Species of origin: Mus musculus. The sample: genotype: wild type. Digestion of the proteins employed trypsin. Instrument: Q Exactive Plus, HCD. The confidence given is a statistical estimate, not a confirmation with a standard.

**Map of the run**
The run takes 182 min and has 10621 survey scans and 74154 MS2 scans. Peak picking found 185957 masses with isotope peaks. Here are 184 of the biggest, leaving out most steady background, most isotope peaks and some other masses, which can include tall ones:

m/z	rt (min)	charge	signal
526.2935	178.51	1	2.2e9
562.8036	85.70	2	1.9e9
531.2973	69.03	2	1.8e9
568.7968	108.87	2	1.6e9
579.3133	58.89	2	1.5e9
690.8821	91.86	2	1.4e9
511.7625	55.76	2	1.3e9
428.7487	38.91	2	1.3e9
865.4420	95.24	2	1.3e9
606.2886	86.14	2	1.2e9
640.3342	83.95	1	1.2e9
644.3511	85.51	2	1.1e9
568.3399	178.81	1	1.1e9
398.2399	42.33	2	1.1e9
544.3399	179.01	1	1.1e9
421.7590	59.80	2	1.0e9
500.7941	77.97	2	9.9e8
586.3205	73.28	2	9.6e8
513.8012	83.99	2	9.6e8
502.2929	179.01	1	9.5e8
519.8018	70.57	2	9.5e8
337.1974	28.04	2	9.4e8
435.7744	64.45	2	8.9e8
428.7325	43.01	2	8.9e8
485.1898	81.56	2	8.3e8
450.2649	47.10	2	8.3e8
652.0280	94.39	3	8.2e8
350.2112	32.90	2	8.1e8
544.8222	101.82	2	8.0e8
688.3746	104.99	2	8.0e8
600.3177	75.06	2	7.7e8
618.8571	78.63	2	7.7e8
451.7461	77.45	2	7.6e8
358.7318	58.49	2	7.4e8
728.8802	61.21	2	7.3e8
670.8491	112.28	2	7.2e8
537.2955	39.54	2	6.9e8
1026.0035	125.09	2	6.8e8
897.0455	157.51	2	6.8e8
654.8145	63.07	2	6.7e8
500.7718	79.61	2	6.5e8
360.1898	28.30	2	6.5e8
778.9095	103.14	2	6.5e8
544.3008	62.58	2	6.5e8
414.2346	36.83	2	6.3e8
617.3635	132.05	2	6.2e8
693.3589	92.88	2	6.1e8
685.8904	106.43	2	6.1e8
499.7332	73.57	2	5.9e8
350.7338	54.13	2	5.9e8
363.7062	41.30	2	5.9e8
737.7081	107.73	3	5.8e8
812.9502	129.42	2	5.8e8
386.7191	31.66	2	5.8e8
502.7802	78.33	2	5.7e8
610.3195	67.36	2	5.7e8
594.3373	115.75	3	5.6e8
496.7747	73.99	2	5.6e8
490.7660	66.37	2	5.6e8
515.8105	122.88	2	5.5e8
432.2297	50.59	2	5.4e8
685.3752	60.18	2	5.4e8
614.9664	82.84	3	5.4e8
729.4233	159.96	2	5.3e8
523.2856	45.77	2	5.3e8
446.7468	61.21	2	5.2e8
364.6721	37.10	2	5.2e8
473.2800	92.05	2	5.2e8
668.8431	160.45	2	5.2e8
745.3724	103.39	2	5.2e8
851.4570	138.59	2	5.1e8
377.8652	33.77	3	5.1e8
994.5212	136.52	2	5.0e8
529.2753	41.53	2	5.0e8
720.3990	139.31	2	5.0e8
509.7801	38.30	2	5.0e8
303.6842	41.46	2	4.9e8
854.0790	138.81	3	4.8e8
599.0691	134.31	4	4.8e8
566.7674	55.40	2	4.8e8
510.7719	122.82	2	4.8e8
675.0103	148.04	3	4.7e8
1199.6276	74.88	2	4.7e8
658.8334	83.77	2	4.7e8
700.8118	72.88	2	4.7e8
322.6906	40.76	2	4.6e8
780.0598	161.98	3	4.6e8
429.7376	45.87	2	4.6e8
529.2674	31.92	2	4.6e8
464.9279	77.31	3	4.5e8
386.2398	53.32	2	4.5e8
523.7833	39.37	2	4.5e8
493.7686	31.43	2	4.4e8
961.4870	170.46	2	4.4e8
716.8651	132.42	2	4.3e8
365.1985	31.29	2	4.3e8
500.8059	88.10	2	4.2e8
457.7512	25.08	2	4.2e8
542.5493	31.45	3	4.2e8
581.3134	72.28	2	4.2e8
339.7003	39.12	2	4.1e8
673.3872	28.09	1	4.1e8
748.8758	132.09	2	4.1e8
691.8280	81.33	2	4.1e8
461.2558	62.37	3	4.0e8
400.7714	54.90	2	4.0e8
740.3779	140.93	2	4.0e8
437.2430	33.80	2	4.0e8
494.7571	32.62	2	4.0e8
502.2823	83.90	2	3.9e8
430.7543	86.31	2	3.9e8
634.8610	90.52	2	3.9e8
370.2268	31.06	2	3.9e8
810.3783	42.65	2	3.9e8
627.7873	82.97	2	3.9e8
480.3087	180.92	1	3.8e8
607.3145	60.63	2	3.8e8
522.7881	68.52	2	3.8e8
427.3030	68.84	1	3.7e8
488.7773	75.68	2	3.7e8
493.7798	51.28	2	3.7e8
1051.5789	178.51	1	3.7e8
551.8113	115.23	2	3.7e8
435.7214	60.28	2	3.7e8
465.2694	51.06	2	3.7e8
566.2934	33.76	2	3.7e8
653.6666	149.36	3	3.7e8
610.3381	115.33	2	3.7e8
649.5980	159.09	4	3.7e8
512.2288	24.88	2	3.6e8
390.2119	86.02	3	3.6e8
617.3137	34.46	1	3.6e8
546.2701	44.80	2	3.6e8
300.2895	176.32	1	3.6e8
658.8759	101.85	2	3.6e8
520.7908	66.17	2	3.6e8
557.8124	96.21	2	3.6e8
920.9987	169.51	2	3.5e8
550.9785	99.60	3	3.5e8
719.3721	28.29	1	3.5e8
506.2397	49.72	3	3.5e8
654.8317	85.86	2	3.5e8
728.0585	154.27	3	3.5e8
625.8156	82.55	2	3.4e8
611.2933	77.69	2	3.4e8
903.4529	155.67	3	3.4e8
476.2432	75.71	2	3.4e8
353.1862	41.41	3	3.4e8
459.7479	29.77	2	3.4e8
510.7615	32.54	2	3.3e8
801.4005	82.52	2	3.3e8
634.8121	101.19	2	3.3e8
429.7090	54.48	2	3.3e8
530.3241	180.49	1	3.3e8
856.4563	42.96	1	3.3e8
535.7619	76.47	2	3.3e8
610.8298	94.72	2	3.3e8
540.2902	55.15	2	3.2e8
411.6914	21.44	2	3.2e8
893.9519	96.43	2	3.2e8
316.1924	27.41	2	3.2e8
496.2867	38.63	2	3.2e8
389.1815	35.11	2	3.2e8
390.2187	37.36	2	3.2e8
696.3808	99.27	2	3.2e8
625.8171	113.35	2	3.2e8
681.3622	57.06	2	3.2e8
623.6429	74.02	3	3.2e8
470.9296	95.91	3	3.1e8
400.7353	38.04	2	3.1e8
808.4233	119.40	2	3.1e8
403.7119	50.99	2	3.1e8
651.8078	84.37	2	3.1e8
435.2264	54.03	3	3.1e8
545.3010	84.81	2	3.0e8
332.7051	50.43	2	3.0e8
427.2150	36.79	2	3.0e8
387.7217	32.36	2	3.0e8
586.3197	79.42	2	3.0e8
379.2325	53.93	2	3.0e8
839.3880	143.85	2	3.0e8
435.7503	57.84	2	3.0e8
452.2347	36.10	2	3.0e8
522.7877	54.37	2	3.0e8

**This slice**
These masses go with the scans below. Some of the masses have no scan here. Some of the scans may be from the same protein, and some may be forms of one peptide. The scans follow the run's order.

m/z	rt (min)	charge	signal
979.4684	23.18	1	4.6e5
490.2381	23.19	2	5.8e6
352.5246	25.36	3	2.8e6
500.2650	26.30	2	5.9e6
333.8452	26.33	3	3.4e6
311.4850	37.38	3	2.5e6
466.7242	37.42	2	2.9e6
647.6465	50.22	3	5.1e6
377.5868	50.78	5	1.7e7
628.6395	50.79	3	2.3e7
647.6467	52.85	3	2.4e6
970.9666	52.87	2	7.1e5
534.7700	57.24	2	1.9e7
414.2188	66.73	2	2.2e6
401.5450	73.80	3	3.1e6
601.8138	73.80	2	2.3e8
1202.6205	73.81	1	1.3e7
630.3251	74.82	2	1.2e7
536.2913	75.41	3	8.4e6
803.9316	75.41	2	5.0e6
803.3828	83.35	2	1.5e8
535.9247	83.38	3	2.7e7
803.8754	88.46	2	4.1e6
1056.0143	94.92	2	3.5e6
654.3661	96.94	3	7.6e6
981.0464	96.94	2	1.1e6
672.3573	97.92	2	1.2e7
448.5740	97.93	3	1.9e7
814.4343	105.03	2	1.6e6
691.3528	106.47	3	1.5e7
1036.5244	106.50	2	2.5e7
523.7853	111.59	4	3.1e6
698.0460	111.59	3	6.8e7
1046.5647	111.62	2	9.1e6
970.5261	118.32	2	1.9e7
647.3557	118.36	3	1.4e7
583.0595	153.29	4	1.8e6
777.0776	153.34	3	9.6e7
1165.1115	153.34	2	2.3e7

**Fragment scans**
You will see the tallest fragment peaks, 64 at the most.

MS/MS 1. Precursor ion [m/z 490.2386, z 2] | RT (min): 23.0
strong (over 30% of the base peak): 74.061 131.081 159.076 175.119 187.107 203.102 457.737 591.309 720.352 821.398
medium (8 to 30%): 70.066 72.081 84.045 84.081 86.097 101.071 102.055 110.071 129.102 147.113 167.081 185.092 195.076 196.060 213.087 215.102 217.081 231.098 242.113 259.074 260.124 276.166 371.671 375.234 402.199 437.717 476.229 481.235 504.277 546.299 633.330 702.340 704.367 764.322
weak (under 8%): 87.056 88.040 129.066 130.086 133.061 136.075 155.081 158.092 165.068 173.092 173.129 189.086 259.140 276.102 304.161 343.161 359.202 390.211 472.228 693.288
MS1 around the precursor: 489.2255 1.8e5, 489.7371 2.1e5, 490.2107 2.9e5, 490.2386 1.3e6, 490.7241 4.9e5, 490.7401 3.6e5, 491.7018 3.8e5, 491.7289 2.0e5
Explained peaks: y1 at 175.12, y2 at 276.17, y3 at 375.23, y4 at 504.28, y5 at 591.31, y6 at 720.35, y7 at 821.40, b2 at 159.08, b3 at 260.12, y1-17 at 158.09, y2-17 at 259.14, y6-18 at 702.34, y7-18^2+ at 402.20, y8-18^2+ at 437.72, b3-18 at 242.11, a2 at 131.08, parent-18^2+ at 481.24, internal-AT-18 at 155.08, internal-AT at 173.09, internal-ES-28 at 189.09, internal-TE-28 at 203.10, internal-TE-18 at 213.09, internal-ES at 217.08, internal-TE at 231.10, imm(V) at 72.08, imm(T) at 74.06, imm(E-18) at 84.05, imm(E) at 102.06
Proposed sequence: SATESEVTR [99%]

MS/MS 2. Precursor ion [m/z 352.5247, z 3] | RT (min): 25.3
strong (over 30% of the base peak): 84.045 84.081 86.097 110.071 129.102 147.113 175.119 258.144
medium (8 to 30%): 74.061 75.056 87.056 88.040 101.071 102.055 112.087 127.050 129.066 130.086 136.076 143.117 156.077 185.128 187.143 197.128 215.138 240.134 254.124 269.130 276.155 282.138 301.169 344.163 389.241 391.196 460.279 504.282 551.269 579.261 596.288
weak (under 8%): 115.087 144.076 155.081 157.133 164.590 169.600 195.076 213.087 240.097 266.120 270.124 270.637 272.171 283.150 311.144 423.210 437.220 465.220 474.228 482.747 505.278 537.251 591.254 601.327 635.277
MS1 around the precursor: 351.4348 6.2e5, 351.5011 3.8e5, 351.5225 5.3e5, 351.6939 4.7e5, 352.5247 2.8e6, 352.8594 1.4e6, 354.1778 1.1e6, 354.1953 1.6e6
Explained peaks: y1 at 147.11, y1^2+ at 74.06, y2 at 276.16, y3 at 389.24, y4 at 460.28, b2^2+ at 164.59, b5 at 596.29, y1-18 at 129.10, y1-17 at 130.09, y2-18 at 258.14, b2-17 at 311.14, b2-17^2+ at 156.08, b4-17 at 465.22, b5-17 at 579.26, a1 at 144.08, imm(E-18) at 84.05, imm(K-17) at 84.08, imm(L/I) at 86.10, imm(N) at 87.06, imm(E) at 102.06, imm(R-17) at 112.09
Proposed sequence: (cam)-NRPGNALEK [65%]

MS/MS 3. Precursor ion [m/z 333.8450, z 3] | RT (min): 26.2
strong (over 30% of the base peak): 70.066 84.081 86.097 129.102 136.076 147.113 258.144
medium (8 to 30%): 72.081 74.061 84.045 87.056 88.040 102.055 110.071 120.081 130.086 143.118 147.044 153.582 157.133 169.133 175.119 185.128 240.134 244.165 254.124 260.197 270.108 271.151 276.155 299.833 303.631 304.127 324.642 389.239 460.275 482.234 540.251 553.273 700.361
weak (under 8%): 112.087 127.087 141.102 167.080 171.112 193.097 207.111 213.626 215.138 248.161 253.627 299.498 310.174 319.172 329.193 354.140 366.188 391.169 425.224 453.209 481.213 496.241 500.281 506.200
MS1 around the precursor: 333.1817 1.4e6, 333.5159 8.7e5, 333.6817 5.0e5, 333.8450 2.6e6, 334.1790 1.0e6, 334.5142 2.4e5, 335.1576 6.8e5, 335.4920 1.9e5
Explained peaks: y1 at 147.11, y1^2+ at 74.06, y2 at 276.16, y3 at 389.24, y4 at 460.28, b2 at 271.15, b4 at 425.22, b5 at 540.25, y1-18 at 129.10, y1-17 at 130.09, y2-18 at 258.14, b2-17 at 254.12, a1 at 87.06, internal-AL-28 at 157.13, internal-AL at 185.13, internal-PGN(deam) at 270.11, imm(P) at 70.07, imm(E-18) at 84.05, imm(K-17) at 84.08, imm(L/I) at 86.10, imm(E) at 102.06, imm(R-17) at 112.09
Proposed sequence: NRPGN(deam)ALEK [98%]

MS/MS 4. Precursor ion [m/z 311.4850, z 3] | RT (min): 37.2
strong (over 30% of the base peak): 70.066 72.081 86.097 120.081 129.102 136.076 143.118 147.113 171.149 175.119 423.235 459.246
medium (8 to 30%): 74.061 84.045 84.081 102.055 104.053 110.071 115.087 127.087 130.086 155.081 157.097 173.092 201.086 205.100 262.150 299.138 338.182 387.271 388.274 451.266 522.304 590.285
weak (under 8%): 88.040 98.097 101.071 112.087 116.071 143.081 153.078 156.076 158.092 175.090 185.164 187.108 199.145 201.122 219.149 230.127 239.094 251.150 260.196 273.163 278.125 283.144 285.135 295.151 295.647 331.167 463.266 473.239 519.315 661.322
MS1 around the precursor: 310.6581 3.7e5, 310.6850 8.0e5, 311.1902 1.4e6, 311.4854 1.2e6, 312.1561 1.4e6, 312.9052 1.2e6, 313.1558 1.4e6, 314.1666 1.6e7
Explained peaks: y1 at 175.12, y3 at 459.25, y3^2+ at 230.13, y4 at 590.29, y4^2+ at 295.65, y5 at 661.32, y5^2+ at 331.17, b2 at 201.09, y1-17 at 158.09, y2-17 at 295.15, a2 at 173.09, imm(E-18) at 84.05, imm(E) at 102.06, imm(M) at 104.05, imm(H) at 110.07, imm(R-17) at 112.09, imm(F) at 120.08
Proposed sequence: AEAAMFHR [98%]

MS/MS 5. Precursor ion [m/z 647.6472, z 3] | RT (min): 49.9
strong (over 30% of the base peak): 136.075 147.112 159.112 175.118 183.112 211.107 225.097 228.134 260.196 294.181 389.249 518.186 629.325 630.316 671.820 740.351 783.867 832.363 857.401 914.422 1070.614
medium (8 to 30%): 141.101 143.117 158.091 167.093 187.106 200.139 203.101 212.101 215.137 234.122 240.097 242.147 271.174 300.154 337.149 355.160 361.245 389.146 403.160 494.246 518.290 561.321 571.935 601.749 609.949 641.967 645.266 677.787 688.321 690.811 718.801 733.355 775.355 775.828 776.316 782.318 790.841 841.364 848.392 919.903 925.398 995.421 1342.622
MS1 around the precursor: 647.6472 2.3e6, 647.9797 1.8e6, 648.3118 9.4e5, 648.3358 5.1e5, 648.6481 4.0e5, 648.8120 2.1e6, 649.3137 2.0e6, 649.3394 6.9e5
Explained peaks: y1 at 147.11, y2 at 260.20, y3 at 361.25, y5 at 561.32, y11 at 1342.62, y11^2+ at 671.82, y12^2+ at 740.35, y13^2+ at 783.87, y14^2+ at 857.40, y14^3+ at 571.94, y15^2+ at 914.42, y15^3+ at 609.95, b2 at 228.13, b11^2+ at 690.81, b13^2+ at 790.84, b14^2+ at 841.36, y13-17^2+ at 775.36, y14-18^2+ at 848.39, b2-17 at 211.11, b14-18^2+ at 832.36, a2 at 200.14, parent-17^3+ at 641.97, internal-TI at 215.14, internal-SH at 225.10, imm(Y) at 136.08
Proposed sequence: LNFSHGTH(cam)EYHAETIK [35%]; else LNFSHGTHEYH(cam)AETIK [35%]
Same sequence; the site is what is uncertain.

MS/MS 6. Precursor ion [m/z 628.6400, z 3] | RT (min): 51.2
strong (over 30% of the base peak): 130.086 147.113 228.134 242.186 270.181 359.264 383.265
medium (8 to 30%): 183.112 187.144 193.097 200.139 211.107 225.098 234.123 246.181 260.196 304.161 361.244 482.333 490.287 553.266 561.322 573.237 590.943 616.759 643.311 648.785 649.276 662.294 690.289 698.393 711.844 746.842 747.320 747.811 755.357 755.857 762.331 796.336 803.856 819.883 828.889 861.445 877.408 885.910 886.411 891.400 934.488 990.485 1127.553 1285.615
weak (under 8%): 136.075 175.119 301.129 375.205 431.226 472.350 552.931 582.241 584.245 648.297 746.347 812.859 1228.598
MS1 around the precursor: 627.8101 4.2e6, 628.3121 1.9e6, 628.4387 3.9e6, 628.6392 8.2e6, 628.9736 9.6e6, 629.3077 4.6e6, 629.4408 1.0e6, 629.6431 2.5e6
Explained peaks: y1 at 147.11, y2 at 260.20, y3 at 361.24, y4 at 490.29, y5 at 561.32, y7 at 861.45, y7^2+ at 431.23, y8 at 990.49, y9 at 1127.55, y10 at 1228.60, y11 at 1285.62, y11^2+ at 643.31, y12^2+ at 711.84, y13^2+ at 755.36, y14^2+ at 828.89, y14^3+ at 552.93, y15^2+ at 885.91, y15^3+ at 590.94, b2 at 228.13, b3 at 375.21, b11^2+ at 662.29, b13^2+ at 762.33, b14^2+ at 812.86, y1-17 at 130.09, y2-18 at 242.19, y13-18^2+ at 746.35, y13-17^2+ at 746.84, y14-18^2+ at 819.88, b2-17 at 211.11, b14-18^2+ at 803.86, a2 at 200.14, internal-SH at 225.10, internal-YH at 301.13, imm(Y) at 136.08, y14^3+ isotope at 553.27, y13^2+ isotope at 755.86, y15^2+ isotope at 886.41
Proposed sequence: LNFSHGTHEYHAETIK [99%]

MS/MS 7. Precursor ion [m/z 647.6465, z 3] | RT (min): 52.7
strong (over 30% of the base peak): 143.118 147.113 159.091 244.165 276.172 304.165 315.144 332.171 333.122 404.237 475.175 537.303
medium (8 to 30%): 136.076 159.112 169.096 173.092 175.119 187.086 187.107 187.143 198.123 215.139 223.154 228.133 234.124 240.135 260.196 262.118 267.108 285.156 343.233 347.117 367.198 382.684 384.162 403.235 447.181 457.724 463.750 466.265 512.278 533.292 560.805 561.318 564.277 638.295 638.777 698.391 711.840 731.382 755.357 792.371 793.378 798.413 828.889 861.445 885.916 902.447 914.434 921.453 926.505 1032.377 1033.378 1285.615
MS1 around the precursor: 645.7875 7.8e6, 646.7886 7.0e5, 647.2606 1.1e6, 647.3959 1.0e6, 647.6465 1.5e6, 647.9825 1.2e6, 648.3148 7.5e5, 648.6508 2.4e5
Compared with scan 6, the neutral mass is about 57.02 Da heavier. The peaks in common include that scan's y2, y5, y7, y11, y12^2+, y13^2+, y14^2+ and y15^2+. Shifted by that mass: scan 6's b2 to 285.16.
Explained peaks: y1 at 147.11, y2 at 260.20, y5 at 561.32, y7 at 861.45, y9^2+ at 564.28, y11 at 1285.62, y12^2+ at 711.84, y13^2+ at 755.36, y14^2+ at 828.89, y15^2+ at 885.92, b2 at 285.16, y3-18 at 343.23, a1 at 143.12, imm(Y) at 136.08
Proposed sequence: (cam)-LNFSHGTHEYHAETIK [70%]

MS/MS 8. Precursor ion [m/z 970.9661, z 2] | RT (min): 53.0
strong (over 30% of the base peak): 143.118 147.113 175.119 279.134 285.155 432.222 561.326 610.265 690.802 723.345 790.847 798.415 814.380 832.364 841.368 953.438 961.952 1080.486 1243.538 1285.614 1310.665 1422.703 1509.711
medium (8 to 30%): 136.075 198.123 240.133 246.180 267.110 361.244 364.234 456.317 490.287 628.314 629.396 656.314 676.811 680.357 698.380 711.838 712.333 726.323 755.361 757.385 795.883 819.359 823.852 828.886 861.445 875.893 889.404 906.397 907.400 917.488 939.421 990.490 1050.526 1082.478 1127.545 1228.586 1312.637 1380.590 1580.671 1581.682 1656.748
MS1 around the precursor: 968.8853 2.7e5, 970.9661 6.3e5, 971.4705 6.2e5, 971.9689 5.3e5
Relative to scan 6, the neutral mass is about 57.02 Da heavier. Shared peaks include that scan's y7, y8, y9, y10, y11, y12^2+, y13^2+ and y14^2+. Shifted by that mass, divided by the ion's charge: that scan's b2 to 285.16, b3 to 432.22, b11^2+ to 690.80, b13^2+ to 790.85, b14^2+ to 841.37.
Explained peaks: y1 at 147.11, y3 at 361.24, y4 at 490.29, y5 at 561.33, y6 at 698.38, y7 at 861.45, y8 at 990.49, y9 at 1127.55, y10 at 1228.59, y11 at 1285.61, y12^2+ at 711.84, y13 at 1509.71, y13^2+ at 755.36, y14 at 1656.75, y14^2+ at 828.89, b2 at 285.16, b3 at 432.22, b5 at 656.31, b7 at 814.38, b9 at 1080.49, b10 at 1243.54, b11 at 1380.59, b11^2+ at 690.80, b12^2+ at 726.32, b13 at 1580.67, b13^2+ at 790.85, b14^2+ at 841.37, b14-18^2+ at 832.36, b15-17^2+ at 889.40, a1 at 143.12, parent-18^2+ at 961.95, internal-HE at 267.11, imm(Y) at 136.08, y12^2+ isotope at 712.33, b13 isotope at 1581.68
Proposed sequence: (cam)-LNFSHGTHEYHAETIK [70%]

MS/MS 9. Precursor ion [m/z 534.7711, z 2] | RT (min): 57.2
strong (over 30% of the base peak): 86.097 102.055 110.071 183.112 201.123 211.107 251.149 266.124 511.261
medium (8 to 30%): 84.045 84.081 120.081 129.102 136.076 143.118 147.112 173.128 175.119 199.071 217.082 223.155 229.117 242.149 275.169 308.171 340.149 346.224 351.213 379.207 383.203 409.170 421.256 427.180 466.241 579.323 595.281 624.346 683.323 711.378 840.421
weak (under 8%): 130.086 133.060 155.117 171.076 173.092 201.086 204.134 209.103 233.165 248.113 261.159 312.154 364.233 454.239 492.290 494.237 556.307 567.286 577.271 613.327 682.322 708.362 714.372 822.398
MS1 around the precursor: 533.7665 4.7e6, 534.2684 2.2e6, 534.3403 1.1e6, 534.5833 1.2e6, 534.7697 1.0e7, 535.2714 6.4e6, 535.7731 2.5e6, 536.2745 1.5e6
Explained peaks: y1 at 133.06, y3 at 383.20, y4 at 454.24, y5 at 511.26, y6 at 624.35, y7 at 711.38, y8 at 840.42, b2 at 229.12, y5-17 at 494.24, b2-18 at 211.11, b3-18 at 340.15, b4-18 at 427.18, a1 at 102.06, a2 at 201.12, internal-ES-18 at 199.07, internal-AH at 209.10, internal-ES at 217.08, internal-HL-28 at 223.16, internal-IGA at 242.15, internal-HL at 251.15, internal-GAH at 266.12, internal-IGAH at 379.21, imm(E-18) at 84.05, imm(L/I) at 86.10, imm(H) at 110.07
Proposed sequence: EVESIGAHLN [99%]

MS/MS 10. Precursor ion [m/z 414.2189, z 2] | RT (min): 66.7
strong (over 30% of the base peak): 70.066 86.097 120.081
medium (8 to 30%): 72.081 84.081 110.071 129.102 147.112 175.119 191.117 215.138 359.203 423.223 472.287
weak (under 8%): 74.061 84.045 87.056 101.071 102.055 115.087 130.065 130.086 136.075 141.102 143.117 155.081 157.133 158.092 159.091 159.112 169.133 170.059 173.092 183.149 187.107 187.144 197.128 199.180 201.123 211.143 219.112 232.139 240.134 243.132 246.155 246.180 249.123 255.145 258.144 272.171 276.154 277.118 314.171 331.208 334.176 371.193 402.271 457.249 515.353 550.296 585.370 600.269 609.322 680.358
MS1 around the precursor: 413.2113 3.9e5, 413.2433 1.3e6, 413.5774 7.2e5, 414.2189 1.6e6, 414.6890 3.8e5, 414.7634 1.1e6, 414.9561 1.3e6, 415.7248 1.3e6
Explained peaks: y1 at 147.11, y2 at 276.15, y5 at 609.32, y6 at 680.36, b2 at 219.11, y1-18 at 129.10, y1-17 at 130.09, y2-18 at 258.14, a2 at 191.12, internal-IE-28 at 215.14, internal-IE at 243.13, internal-GYI at 334.18, imm(E-18) at 84.05, imm(K-17) at 84.08, imm(L/I) at 86.10, imm(E) at 102.06, imm(F) at 120.08, imm(Y) at 136.08
Proposed sequence: FAGYIEK [55%]; else FASVFEK [5%]
Another sequence also explains some of the peaks.

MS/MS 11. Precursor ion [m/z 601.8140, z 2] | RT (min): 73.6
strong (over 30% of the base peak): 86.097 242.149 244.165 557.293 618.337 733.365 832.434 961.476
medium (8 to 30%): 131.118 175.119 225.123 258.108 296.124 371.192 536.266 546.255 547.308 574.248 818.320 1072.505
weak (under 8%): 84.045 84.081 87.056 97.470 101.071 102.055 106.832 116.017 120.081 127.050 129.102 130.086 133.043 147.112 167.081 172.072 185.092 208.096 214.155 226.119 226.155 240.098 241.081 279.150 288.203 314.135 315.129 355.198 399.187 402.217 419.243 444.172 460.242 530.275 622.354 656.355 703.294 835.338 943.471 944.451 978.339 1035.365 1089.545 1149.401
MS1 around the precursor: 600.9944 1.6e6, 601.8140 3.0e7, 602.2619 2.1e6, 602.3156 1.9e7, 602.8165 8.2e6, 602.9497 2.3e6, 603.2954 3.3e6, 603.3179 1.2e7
Explained peaks: y1 at 175.12, y2 at 288.20, y3 at 419.24, y5 at 618.34, y6 at 733.37, y7 at 832.43, y8 at 961.48, b2 at 242.15, b3 at 371.19, y3-17 at 402.22, y4-17 at 530.28, y8-18 at 943.47, y8-17 at 944.45, y9-17 at 1072.51, y9-18^2+ at 536.27, b2-17 at 225.12, a2 at 214.16, internal-QE-18 at 240.10, internal-QE at 258.11, internal-DAQ at 315.13, imm(E-18) at 84.05, imm(L/I) at 86.10, imm(Q) at 101.07, imm(E) at 102.06
Proposed sequence: IQEVDAQMLR [99%]

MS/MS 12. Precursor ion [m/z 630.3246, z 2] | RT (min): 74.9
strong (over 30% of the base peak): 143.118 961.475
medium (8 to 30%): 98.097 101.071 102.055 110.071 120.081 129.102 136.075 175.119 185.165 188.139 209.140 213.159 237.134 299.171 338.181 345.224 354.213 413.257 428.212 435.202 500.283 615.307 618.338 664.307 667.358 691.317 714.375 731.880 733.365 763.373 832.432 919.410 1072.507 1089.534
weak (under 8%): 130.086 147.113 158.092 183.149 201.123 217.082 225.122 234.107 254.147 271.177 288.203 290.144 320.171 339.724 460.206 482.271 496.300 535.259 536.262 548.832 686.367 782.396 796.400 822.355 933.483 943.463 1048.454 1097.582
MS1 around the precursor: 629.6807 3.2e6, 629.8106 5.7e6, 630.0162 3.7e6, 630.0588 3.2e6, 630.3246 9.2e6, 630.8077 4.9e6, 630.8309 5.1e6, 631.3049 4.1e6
Compared with scan 11, this peptide measures about 57.02 Da heavier. Shared peaks include that scan's y1, y2, y5, y6, y7 and y8. Shifted by that mass: scan 11's b2 to 299.17, b3 to 428.21.
Explained peaks: y1 at 175.12, y2 at 288.20, y5 at 618.34, y6 at 733.37, y7 at 832.43, y8 at 961.48, y9 at 1089.53, b2 at 299.17, b3 at 428.21, y1-17 at 158.09, y8-18 at 943.46, y9-17 at 1072.51, y9-18^2+ at 536.26, a1 at 143.12, a2 at 271.18, imm(Q) at 101.07, imm(E) at 102.06
Proposed sequence: (cam)-IQEVDAQMLR [85%]

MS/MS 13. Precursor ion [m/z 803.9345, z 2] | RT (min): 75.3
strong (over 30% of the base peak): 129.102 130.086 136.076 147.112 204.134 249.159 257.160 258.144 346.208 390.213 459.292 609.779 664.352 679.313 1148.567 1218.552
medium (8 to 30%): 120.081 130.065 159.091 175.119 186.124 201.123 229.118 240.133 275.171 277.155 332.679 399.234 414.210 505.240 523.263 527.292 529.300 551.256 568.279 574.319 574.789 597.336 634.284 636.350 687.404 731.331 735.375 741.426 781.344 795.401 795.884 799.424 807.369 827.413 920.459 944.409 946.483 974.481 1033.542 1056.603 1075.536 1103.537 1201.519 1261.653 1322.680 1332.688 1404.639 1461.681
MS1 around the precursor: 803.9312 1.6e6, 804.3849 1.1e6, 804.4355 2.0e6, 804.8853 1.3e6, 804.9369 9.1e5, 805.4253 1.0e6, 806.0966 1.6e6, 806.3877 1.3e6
Explained peaks: y1 at 147.11, y2 at 275.17, y3 at 346.21, y4 at 459.29, y5 at 574.32, y6 at 687.40, y9 at 1056.60, y10^2+ at 597.34, b6 at 551.26, b7 at 679.31, b8 at 807.37, b9 at 920.46, b10 at 1033.54, b11 at 1148.57, b11^2+ at 574.79, b12 at 1261.65, b13 at 1332.69, y1-18 at 129.10, y1-17 at 130.09, y2-18 at 257.16, y2-17 at 258.14, a6 at 523.26
Proposed sequence: AGGVEHQQLLDLAQK [99%]

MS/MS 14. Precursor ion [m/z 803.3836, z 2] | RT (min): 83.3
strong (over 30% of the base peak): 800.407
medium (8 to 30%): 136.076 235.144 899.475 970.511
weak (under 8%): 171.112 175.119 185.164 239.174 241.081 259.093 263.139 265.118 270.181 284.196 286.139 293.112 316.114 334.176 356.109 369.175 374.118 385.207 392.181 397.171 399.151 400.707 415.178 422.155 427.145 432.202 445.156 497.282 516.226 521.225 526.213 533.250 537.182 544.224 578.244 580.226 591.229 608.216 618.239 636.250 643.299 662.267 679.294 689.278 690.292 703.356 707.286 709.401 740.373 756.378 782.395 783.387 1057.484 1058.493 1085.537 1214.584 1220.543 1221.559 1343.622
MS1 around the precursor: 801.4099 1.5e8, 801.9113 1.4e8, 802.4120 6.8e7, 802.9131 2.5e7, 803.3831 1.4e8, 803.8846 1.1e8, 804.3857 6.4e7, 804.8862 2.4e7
Explained peaks: y1 at 175.12, y3 at 432.20, y4 at 533.25, y6 at 703.36, y7 at 800.41, y7^2+ at 400.71, y8 at 899.48, y9 at 970.51, y10 at 1085.54, y11 at 1214.58, y12 at 1343.62, b2 at 263.14, b3 at 392.18, b4 at 521.23, b5 at 636.25, b6 at 707.29, y3-17 at 415.18, y4-17 at 516.23, y7-18 at 782.40, y7-17 at 783.39, b5-18 at 618.24, b6-18 at 689.28, a2 at 235.14, a6 at 679.29, internal-AV at 171.11, internal-EE-18 at 241.08, internal-EE at 259.09, internal-YE-28 at 265.12, internal-DAV at 286.14, internal-YE at 293.11, internal-EDA at 316.11, internal-EED-18 at 356.11, internal-EED at 374.12, internal-YEE at 422.16, internal-EEDA at 445.16, internal-YEED at 537.18, imm(Y) at 136.08
Proposed sequence: VYEEDAVPGLTPC(cam)R [99%]

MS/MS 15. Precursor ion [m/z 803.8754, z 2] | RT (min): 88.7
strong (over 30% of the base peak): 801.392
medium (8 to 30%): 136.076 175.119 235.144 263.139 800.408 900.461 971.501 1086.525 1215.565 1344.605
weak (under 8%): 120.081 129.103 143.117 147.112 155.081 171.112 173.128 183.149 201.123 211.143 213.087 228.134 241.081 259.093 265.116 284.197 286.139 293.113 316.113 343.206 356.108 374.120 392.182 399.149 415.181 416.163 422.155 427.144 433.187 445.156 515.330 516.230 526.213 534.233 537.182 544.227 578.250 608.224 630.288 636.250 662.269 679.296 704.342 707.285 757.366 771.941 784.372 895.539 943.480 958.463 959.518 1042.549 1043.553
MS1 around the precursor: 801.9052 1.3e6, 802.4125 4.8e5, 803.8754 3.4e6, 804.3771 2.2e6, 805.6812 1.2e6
Explained peaks: no assignments
Proposed sequence: no peptide assigned

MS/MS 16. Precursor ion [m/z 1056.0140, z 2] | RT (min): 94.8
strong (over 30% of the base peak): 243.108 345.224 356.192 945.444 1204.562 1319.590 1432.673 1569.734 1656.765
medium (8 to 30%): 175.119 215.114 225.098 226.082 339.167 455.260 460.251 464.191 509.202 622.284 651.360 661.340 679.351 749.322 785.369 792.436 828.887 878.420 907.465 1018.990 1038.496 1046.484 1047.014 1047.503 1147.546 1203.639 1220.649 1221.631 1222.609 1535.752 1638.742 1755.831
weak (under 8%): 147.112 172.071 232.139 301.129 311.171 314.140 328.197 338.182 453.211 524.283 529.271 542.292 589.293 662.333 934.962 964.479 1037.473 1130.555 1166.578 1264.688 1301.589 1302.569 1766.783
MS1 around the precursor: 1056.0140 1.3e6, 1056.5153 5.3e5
Explained peaks: y1 at 175.12, y2 at 232.14, y3 at 345.22, y4 at 460.25, y5 at 589.29, y6 at 749.32, y8 at 945.44, y9 at 1046.48, y10 at 1147.55, y11 at 1204.56, y12 at 1319.59, y13 at 1432.67, y14 at 1569.73, y14^2+ at 785.37, y15 at 1656.77, y15^2+ at 828.89, y16 at 1755.83, y16^2+ at 878.42, y17^2+ at 934.96, b1 at 172.07, b2 at 243.11, b3 at 356.19, b4 at 455.26, b5 at 542.29, b6 at 679.35, b7 at 792.44, b8 at 907.47, b9 at 964.48, b11 at 1166.58, y12-18 at 1301.59, y12-17 at 1302.57, y15-18 at 1638.74, b2-18 at 225.10, b2-17 at 226.08, b3-18 at 338.18, b3-17 at 339.17, b5-18 at 524.28, b6-18 at 661.34, a2 at 215.11, a3 at 328.20, a6 at 651.36, parent-18^2+ at 1047.01, parent-17^2+ at 1047.50, internal-SHLD at 453.21
Proposed sequence: (cam)-NALVSHLDGTTPVC(cam)EDIGR [80%]

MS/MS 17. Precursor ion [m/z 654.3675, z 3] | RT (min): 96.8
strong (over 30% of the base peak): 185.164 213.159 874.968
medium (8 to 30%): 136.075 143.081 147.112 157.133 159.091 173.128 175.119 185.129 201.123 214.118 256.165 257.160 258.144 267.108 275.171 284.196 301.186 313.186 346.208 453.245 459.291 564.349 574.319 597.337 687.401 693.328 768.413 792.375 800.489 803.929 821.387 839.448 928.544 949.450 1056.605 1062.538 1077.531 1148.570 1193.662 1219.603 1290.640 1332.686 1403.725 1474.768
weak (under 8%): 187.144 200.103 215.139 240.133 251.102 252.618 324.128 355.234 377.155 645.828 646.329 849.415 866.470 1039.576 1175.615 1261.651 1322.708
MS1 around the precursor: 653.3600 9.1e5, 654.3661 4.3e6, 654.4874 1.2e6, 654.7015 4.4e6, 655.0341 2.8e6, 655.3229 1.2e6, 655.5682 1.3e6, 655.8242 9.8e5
Against scan 13, this peptide measures about 354.23 Da heavier. The peaks in common include that scan's y1, y2, y3, y4, y5, y6, y9 and y10^2+.
Explained peaks: y1 at 147.11, y2 at 275.17, y3 at 346.21, y4 at 459.29, y5 at 574.32, y6 at 687.40, y7 at 800.49, y8 at 928.54, y9 at 1056.61, y10 at 1193.66, y10^2+ at 597.34, y11 at 1322.71, y15^2+ at 803.93, y16^2+ at 839.45, y17^2+ at 874.97, b2 at 213.16, b3 at 284.20, b4 at 355.23, b10^2+ at 453.25, y2-18 at 257.16, y2-17 at 258.14, y9-17 at 1039.58, a2 at 185.16, internal-AA at 143.08, internal-LA-28 at 157.13, internal-LA at 185.13, internal-AQ at 200.10, internal-AAA at 214.12, internal-LAA at 256.17, internal-EH at 267.11, internal-LAQ at 313.19
Proposed sequence: VLAAAGGVEHQQLLDLAQK [99%]

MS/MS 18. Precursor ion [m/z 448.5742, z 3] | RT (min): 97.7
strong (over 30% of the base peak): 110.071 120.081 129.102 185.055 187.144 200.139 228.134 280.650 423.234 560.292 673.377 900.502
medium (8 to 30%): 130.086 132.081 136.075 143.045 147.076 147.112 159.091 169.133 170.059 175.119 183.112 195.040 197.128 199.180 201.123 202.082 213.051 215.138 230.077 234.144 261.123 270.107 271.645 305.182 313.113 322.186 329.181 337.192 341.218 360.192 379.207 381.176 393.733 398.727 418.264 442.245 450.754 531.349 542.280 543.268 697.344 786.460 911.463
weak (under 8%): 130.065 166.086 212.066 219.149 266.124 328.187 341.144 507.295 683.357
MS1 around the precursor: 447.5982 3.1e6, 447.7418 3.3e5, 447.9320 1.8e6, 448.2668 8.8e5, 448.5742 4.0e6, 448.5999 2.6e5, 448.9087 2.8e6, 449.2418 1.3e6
Explained peaks: y1 at 175.12, y2 at 322.19, y3 at 423.23, y4 at 560.29, y4^2+ at 280.65, y5 at 673.38, y5^2+ at 337.19, y6 at 786.46, y6^2+ at 393.73, y7 at 900.50, y7^2+ at 450.75, y8^2+ at 507.30, b2 at 230.08, y4-18 at 542.28, y4-17 at 543.27, y4-18^2+ at 271.65, y5-18^2+ at 328.19, y7-17^2+ at 442.25, b2-18 at 212.07, b2-17 at 213.05, b3-18 at 313.11, a2 at 202.08, internal-TI-28 at 187.14, internal-TI-18 at 197.13, internal-IN-28 at 200.14, internal-TI at 215.14, internal-IN at 228.13, internal-NTI at 329.18, internal-INL at 341.22, imm(H) at 110.07, imm(F) at 120.08
Proposed sequence: DNTINLIHTFR [99%]

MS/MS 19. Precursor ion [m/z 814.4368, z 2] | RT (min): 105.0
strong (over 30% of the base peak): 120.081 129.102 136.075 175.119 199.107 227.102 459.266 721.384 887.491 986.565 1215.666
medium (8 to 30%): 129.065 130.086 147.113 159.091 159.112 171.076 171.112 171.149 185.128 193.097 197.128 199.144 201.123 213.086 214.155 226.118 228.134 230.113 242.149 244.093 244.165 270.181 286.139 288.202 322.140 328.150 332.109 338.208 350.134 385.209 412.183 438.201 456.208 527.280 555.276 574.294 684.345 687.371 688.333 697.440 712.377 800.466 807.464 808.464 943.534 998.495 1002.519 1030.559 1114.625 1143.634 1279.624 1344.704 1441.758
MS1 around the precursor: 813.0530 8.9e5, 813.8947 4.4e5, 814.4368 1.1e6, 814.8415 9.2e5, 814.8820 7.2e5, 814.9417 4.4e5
Explained peaks: y1 at 175.12, y2 at 288.20, y4 at 459.27, y5 at 574.29, y6 at 687.37, y7 at 800.47, y8 at 887.49, y9 at 986.57, y10 at 1114.63, y11 at 1215.67, y12 at 1344.70, y13 at 1441.76, y13^2+ at 721.38, y13-18^2+ at 712.38, a2 at 159.11, internal-PET at 328.15, internal-PETQ at 456.21, internal-PETQV at 555.28
Proposed sequence: SVPETQVSILDNGLR [99%]

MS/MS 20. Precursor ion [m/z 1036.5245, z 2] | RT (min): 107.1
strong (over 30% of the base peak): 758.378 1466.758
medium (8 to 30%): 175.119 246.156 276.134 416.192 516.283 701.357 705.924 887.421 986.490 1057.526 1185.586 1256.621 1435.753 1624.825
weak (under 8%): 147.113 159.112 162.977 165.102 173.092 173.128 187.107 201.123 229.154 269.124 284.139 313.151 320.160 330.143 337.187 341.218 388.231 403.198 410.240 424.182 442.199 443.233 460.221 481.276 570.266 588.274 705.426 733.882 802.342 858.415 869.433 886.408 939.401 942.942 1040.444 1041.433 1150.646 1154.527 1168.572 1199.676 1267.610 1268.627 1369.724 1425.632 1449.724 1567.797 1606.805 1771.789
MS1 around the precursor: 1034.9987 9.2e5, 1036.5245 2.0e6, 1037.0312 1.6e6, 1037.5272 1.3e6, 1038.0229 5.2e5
Explained peaks: y1 at 175.12, y3 at 388.23, y6 at 701.36, y7 at 758.38, y8 at 887.42, y9 at 986.49, y10 at 1057.53, y11 at 1185.59, y12 at 1256.62, y14 at 1466.76, y14^2+ at 733.88, y15 at 1567.80, y16 at 1624.83, b2 at 173.09, b3 at 320.16, y14-17 at 1449.72, y16-18 at 1606.81, b6-18 at 588.27, internal-FQ at 276.13, internal-PLAQ at 410.24, internal-PLAQA at 481.28
Proposed sequence: TAFQGTPLAQAVEGPSENVR [99%]

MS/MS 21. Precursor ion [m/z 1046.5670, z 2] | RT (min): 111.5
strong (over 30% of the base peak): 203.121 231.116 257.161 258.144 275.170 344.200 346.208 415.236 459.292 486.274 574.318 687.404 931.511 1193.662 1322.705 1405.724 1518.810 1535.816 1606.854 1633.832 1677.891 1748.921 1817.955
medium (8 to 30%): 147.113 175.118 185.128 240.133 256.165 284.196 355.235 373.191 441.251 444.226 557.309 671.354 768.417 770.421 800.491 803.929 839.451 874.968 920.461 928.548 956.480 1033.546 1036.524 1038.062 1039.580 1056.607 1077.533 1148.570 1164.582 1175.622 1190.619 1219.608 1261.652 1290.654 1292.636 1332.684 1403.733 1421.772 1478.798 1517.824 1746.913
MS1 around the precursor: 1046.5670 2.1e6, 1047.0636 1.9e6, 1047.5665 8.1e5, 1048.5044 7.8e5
Against scan 17, the neutral mass is about 131.04 Da heavier. Recurring here: that scan's y7, y8, y9, y10, y11, y15^2+, y16^2+ and y17^2+. Moved by the same mass: scan 17's b2 to 344.20 (b3 here), b3 to 415.24 (b4 here), b4 to 486.27 (b5 here).
Explained peaks: y1 at 147.11, y2 at 275.17, y3 at 346.21, y4 at 459.29, y5 at 574.32, y6 at 687.40, y7 at 800.49, y8 at 928.55, y9 at 1056.61, y10 at 1193.66, y11 at 1322.71, y12 at 1421.77, y13 at 1478.80, y14 at 1535.82, y14^2+ at 768.42, y15 at 1606.85, y15^2+ at 803.93, y16 at 1677.89, y16^2+ at 839.45, y17 at 1748.92, y17^2+ at 874.97, y18^2+ at 931.51, b2 at 231.12, b3 at 344.20, b4 at 415.24, b5 at 486.27, b6 at 557.31, b8 at 671.35, b9 at 770.42, b11 at 1036.52, b12 at 1164.58, b13 at 1292.64, b14 at 1405.72, b15 at 1518.81, b16 at 1633.83, b17 at 1746.91, b18 at 1817.96, y2-18 at 257.16, y2-17 at 258.14, y9-17 at 1039.58, a2 at 203.12, internal-LA at 185.13, internal-LAA at 256.17, internal-VLA at 284.20, internal-QLL at 355.24
Proposed sequence: MVLAAAGGVEHQQLLDLAQK [99%]

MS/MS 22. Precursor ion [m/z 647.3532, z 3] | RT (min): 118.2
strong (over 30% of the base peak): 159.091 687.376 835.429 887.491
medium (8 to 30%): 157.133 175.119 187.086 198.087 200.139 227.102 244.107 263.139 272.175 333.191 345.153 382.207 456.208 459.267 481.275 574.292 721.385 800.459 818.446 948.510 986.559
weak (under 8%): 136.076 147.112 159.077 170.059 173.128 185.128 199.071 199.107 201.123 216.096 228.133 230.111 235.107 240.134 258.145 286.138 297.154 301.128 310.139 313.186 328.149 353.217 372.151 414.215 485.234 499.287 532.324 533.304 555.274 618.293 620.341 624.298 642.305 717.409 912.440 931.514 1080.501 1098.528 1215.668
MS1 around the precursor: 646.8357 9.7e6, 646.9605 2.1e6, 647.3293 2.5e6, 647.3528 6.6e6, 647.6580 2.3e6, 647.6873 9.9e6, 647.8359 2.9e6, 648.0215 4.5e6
Relative to scan 19, this peptide measures about 312.18 Da heavier. Recurring here: scan 19's y4, y5, y6, y7, y8, y9, y11 and y13^2+.
Explained peaks: y1 at 175.12, y4 at 459.27, y5 at 574.29, y6 at 687.38, y7 at 800.46, y8 at 887.49, y9 at 986.56, y11 at 1215.67, y13^2+ at 721.39, b2 at 185.13, b3 at 313.19, b5 at 499.29, b4-18 at 382.21, b5-18 at 481.28, a2 at 157.13, internal-PET-18 at 310.14, internal-PET at 328.15, internal-PETQ at 456.21, internal-PETQV at 555.27, internal-PETQVS at 642.31
Proposed sequence: ALQSVPETQVSILDNGLR [99%]

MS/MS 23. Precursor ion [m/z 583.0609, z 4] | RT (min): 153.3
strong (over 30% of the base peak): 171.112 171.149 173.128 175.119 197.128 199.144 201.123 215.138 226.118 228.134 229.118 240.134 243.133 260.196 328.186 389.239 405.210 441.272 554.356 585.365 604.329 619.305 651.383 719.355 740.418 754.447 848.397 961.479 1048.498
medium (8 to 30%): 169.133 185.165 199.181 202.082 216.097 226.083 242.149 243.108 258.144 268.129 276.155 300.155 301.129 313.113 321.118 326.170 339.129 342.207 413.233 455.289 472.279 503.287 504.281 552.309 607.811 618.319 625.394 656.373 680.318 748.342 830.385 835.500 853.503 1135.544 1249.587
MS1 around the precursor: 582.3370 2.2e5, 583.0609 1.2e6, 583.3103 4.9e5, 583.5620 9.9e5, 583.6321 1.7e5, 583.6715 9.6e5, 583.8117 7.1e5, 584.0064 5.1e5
Explained peaks: y2 at 276.16, y3 at 389.24, y5 at 604.33, y6 at 719.36, y7 at 848.40, y8 at 961.48, y10 at 1135.54, y11 at 1249.59, b2 at 199.14, b3 at 328.19, b4 at 441.27, b5 at 554.36, b6 at 625.39, b7 at 740.42, b8 at 853.50, y2-18 at 258.14, y7-18 at 830.39, y12-18^2+ at 680.32, a2 at 171.15, internal-SL-28 at 173.13, internal-SL at 201.12, internal-NS at 202.08, internal-EL-28 at 215.14, internal-SQ at 216.10, internal-VQ at 228.13, internal-VE at 229.12, internal-QI at 242.15, internal-QN at 243.11, internal-EL at 243.13, internal-LAD at 300.16, internal-VELL at 455.29
Proposed sequence: VVELLADIVQNSSLEDSQIEK [99%]

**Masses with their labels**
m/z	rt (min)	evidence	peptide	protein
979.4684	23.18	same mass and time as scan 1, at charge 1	SATESEVTR	Uqcrc1
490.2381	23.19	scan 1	SATESEVTR	Uqcrc1
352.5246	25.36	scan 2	(cam)-NRPGNALEK (uncertain)	Uqcrc1, if the peptide is right
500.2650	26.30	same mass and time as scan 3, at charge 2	NRPGN(deam)ALEK	Uqcrc1
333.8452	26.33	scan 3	NRPGN(deam)ALEK	Uqcrc1
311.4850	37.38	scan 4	AEAAMFHR	a variant or close relative of Pkm
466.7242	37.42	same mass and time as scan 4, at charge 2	AEAAMFHR	a variant or close relative of Pkm
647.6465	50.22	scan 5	LNFSHGTH(cam)EYHAETIK (only a guess)	Pkm, if the peptide is right
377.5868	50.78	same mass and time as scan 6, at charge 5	LNFSHGTHEYHAETIK	Pkm
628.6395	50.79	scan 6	LNFSHGTHEYHAETIK	Pkm
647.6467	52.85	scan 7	(cam)-LNFSHGTHEYHAETIK (uncertain)	Pkm, if the peptide is right
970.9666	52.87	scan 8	(cam)-LNFSHGTHEYHAETIK (uncertain)	Pkm, if the peptide is right
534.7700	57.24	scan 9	EVESIGAHLN	Uqcrc1
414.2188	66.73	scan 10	FAGYIEK (uncertain)	Nefm, if the peptide is right
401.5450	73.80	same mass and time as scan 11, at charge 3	IQEVDAQMLR	Uqcrc1
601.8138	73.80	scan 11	IQEVDAQMLR	Uqcrc1
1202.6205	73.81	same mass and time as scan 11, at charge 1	IQEVDAQMLR	Uqcrc1
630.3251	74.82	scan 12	(cam)-IQEVDAQMLR	Uqcrc1
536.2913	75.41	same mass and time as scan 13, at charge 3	AGGVEHQQLLDLAQK	Uqcrc1
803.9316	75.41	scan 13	AGGVEHQQLLDLAQK	Uqcrc1
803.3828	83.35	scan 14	VYEEDAVPGLTPC(cam)R	Uqcrc1
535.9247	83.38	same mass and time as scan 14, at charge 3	VYEEDAVPGLTPC(cam)R	Uqcrc1
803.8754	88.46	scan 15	no label	-
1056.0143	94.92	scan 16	(cam)-NALVSHLDGTTPVC(cam)EDIGR (uncertain)	Uqcrc1, if the peptide is right
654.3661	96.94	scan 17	VLAAAGGVEHQQLLDLAQK	Uqcrc1
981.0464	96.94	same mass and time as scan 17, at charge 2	VLAAAGGVEHQQLLDLAQK	Uqcrc1
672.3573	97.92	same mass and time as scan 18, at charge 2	DNTINLIHTFR	Arpc2
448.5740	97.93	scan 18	DNTINLIHTFR	Arpc2
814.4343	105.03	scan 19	SVPETQVSILDNGLR	Uqcrc1
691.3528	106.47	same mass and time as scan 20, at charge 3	TAFQGTPLAQAVEGPSENVR	Uqcrc1
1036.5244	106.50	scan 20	TAFQGTPLAQAVEGPSENVR	Uqcrc1
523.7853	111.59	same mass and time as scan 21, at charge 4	MVLAAAGGVEHQQLLDLAQK	Uqcrc1
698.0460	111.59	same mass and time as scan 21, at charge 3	MVLAAAGGVEHQQLLDLAQK	Uqcrc1
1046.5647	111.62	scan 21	MVLAAAGGVEHQQLLDLAQK	Uqcrc1
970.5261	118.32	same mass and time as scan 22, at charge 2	ALQSVPETQVSILDNGLR	Uqcrc1
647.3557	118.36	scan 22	ALQSVPETQVSILDNGLR	Uqcrc1
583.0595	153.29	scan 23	VVELLADIVQNSSLEDSQIEK	Uqcrc1
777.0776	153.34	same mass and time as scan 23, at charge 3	VVELLADIVQNSSLEDSQIEK	Uqcrc1
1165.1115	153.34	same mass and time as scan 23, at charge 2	VVELLADIVQNSSLEDSQIEK	Uqcrc1

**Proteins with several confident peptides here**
- Scans 1, 3, 9, 11, 12, 13, 14, 17, 19, 20, 21, 22 and 23: 12 peptides of Cytochrome b-c1 complex subunit 1, mitochondrial (Uqcrc1, Q9CZ13). These scans cover residues 41-58, 103-121, 143-163, 190-209, 229-248, 256-269, 382-390 and 433-442 of its 480 residues. Scans 2 and 16 may belong here too.
- Scans 4 and 6: 2 peptides of Pyruvate kinase PKM (Pkm, P52480) or of its close relatives. Scans 5, 7 and 8 may belong here too.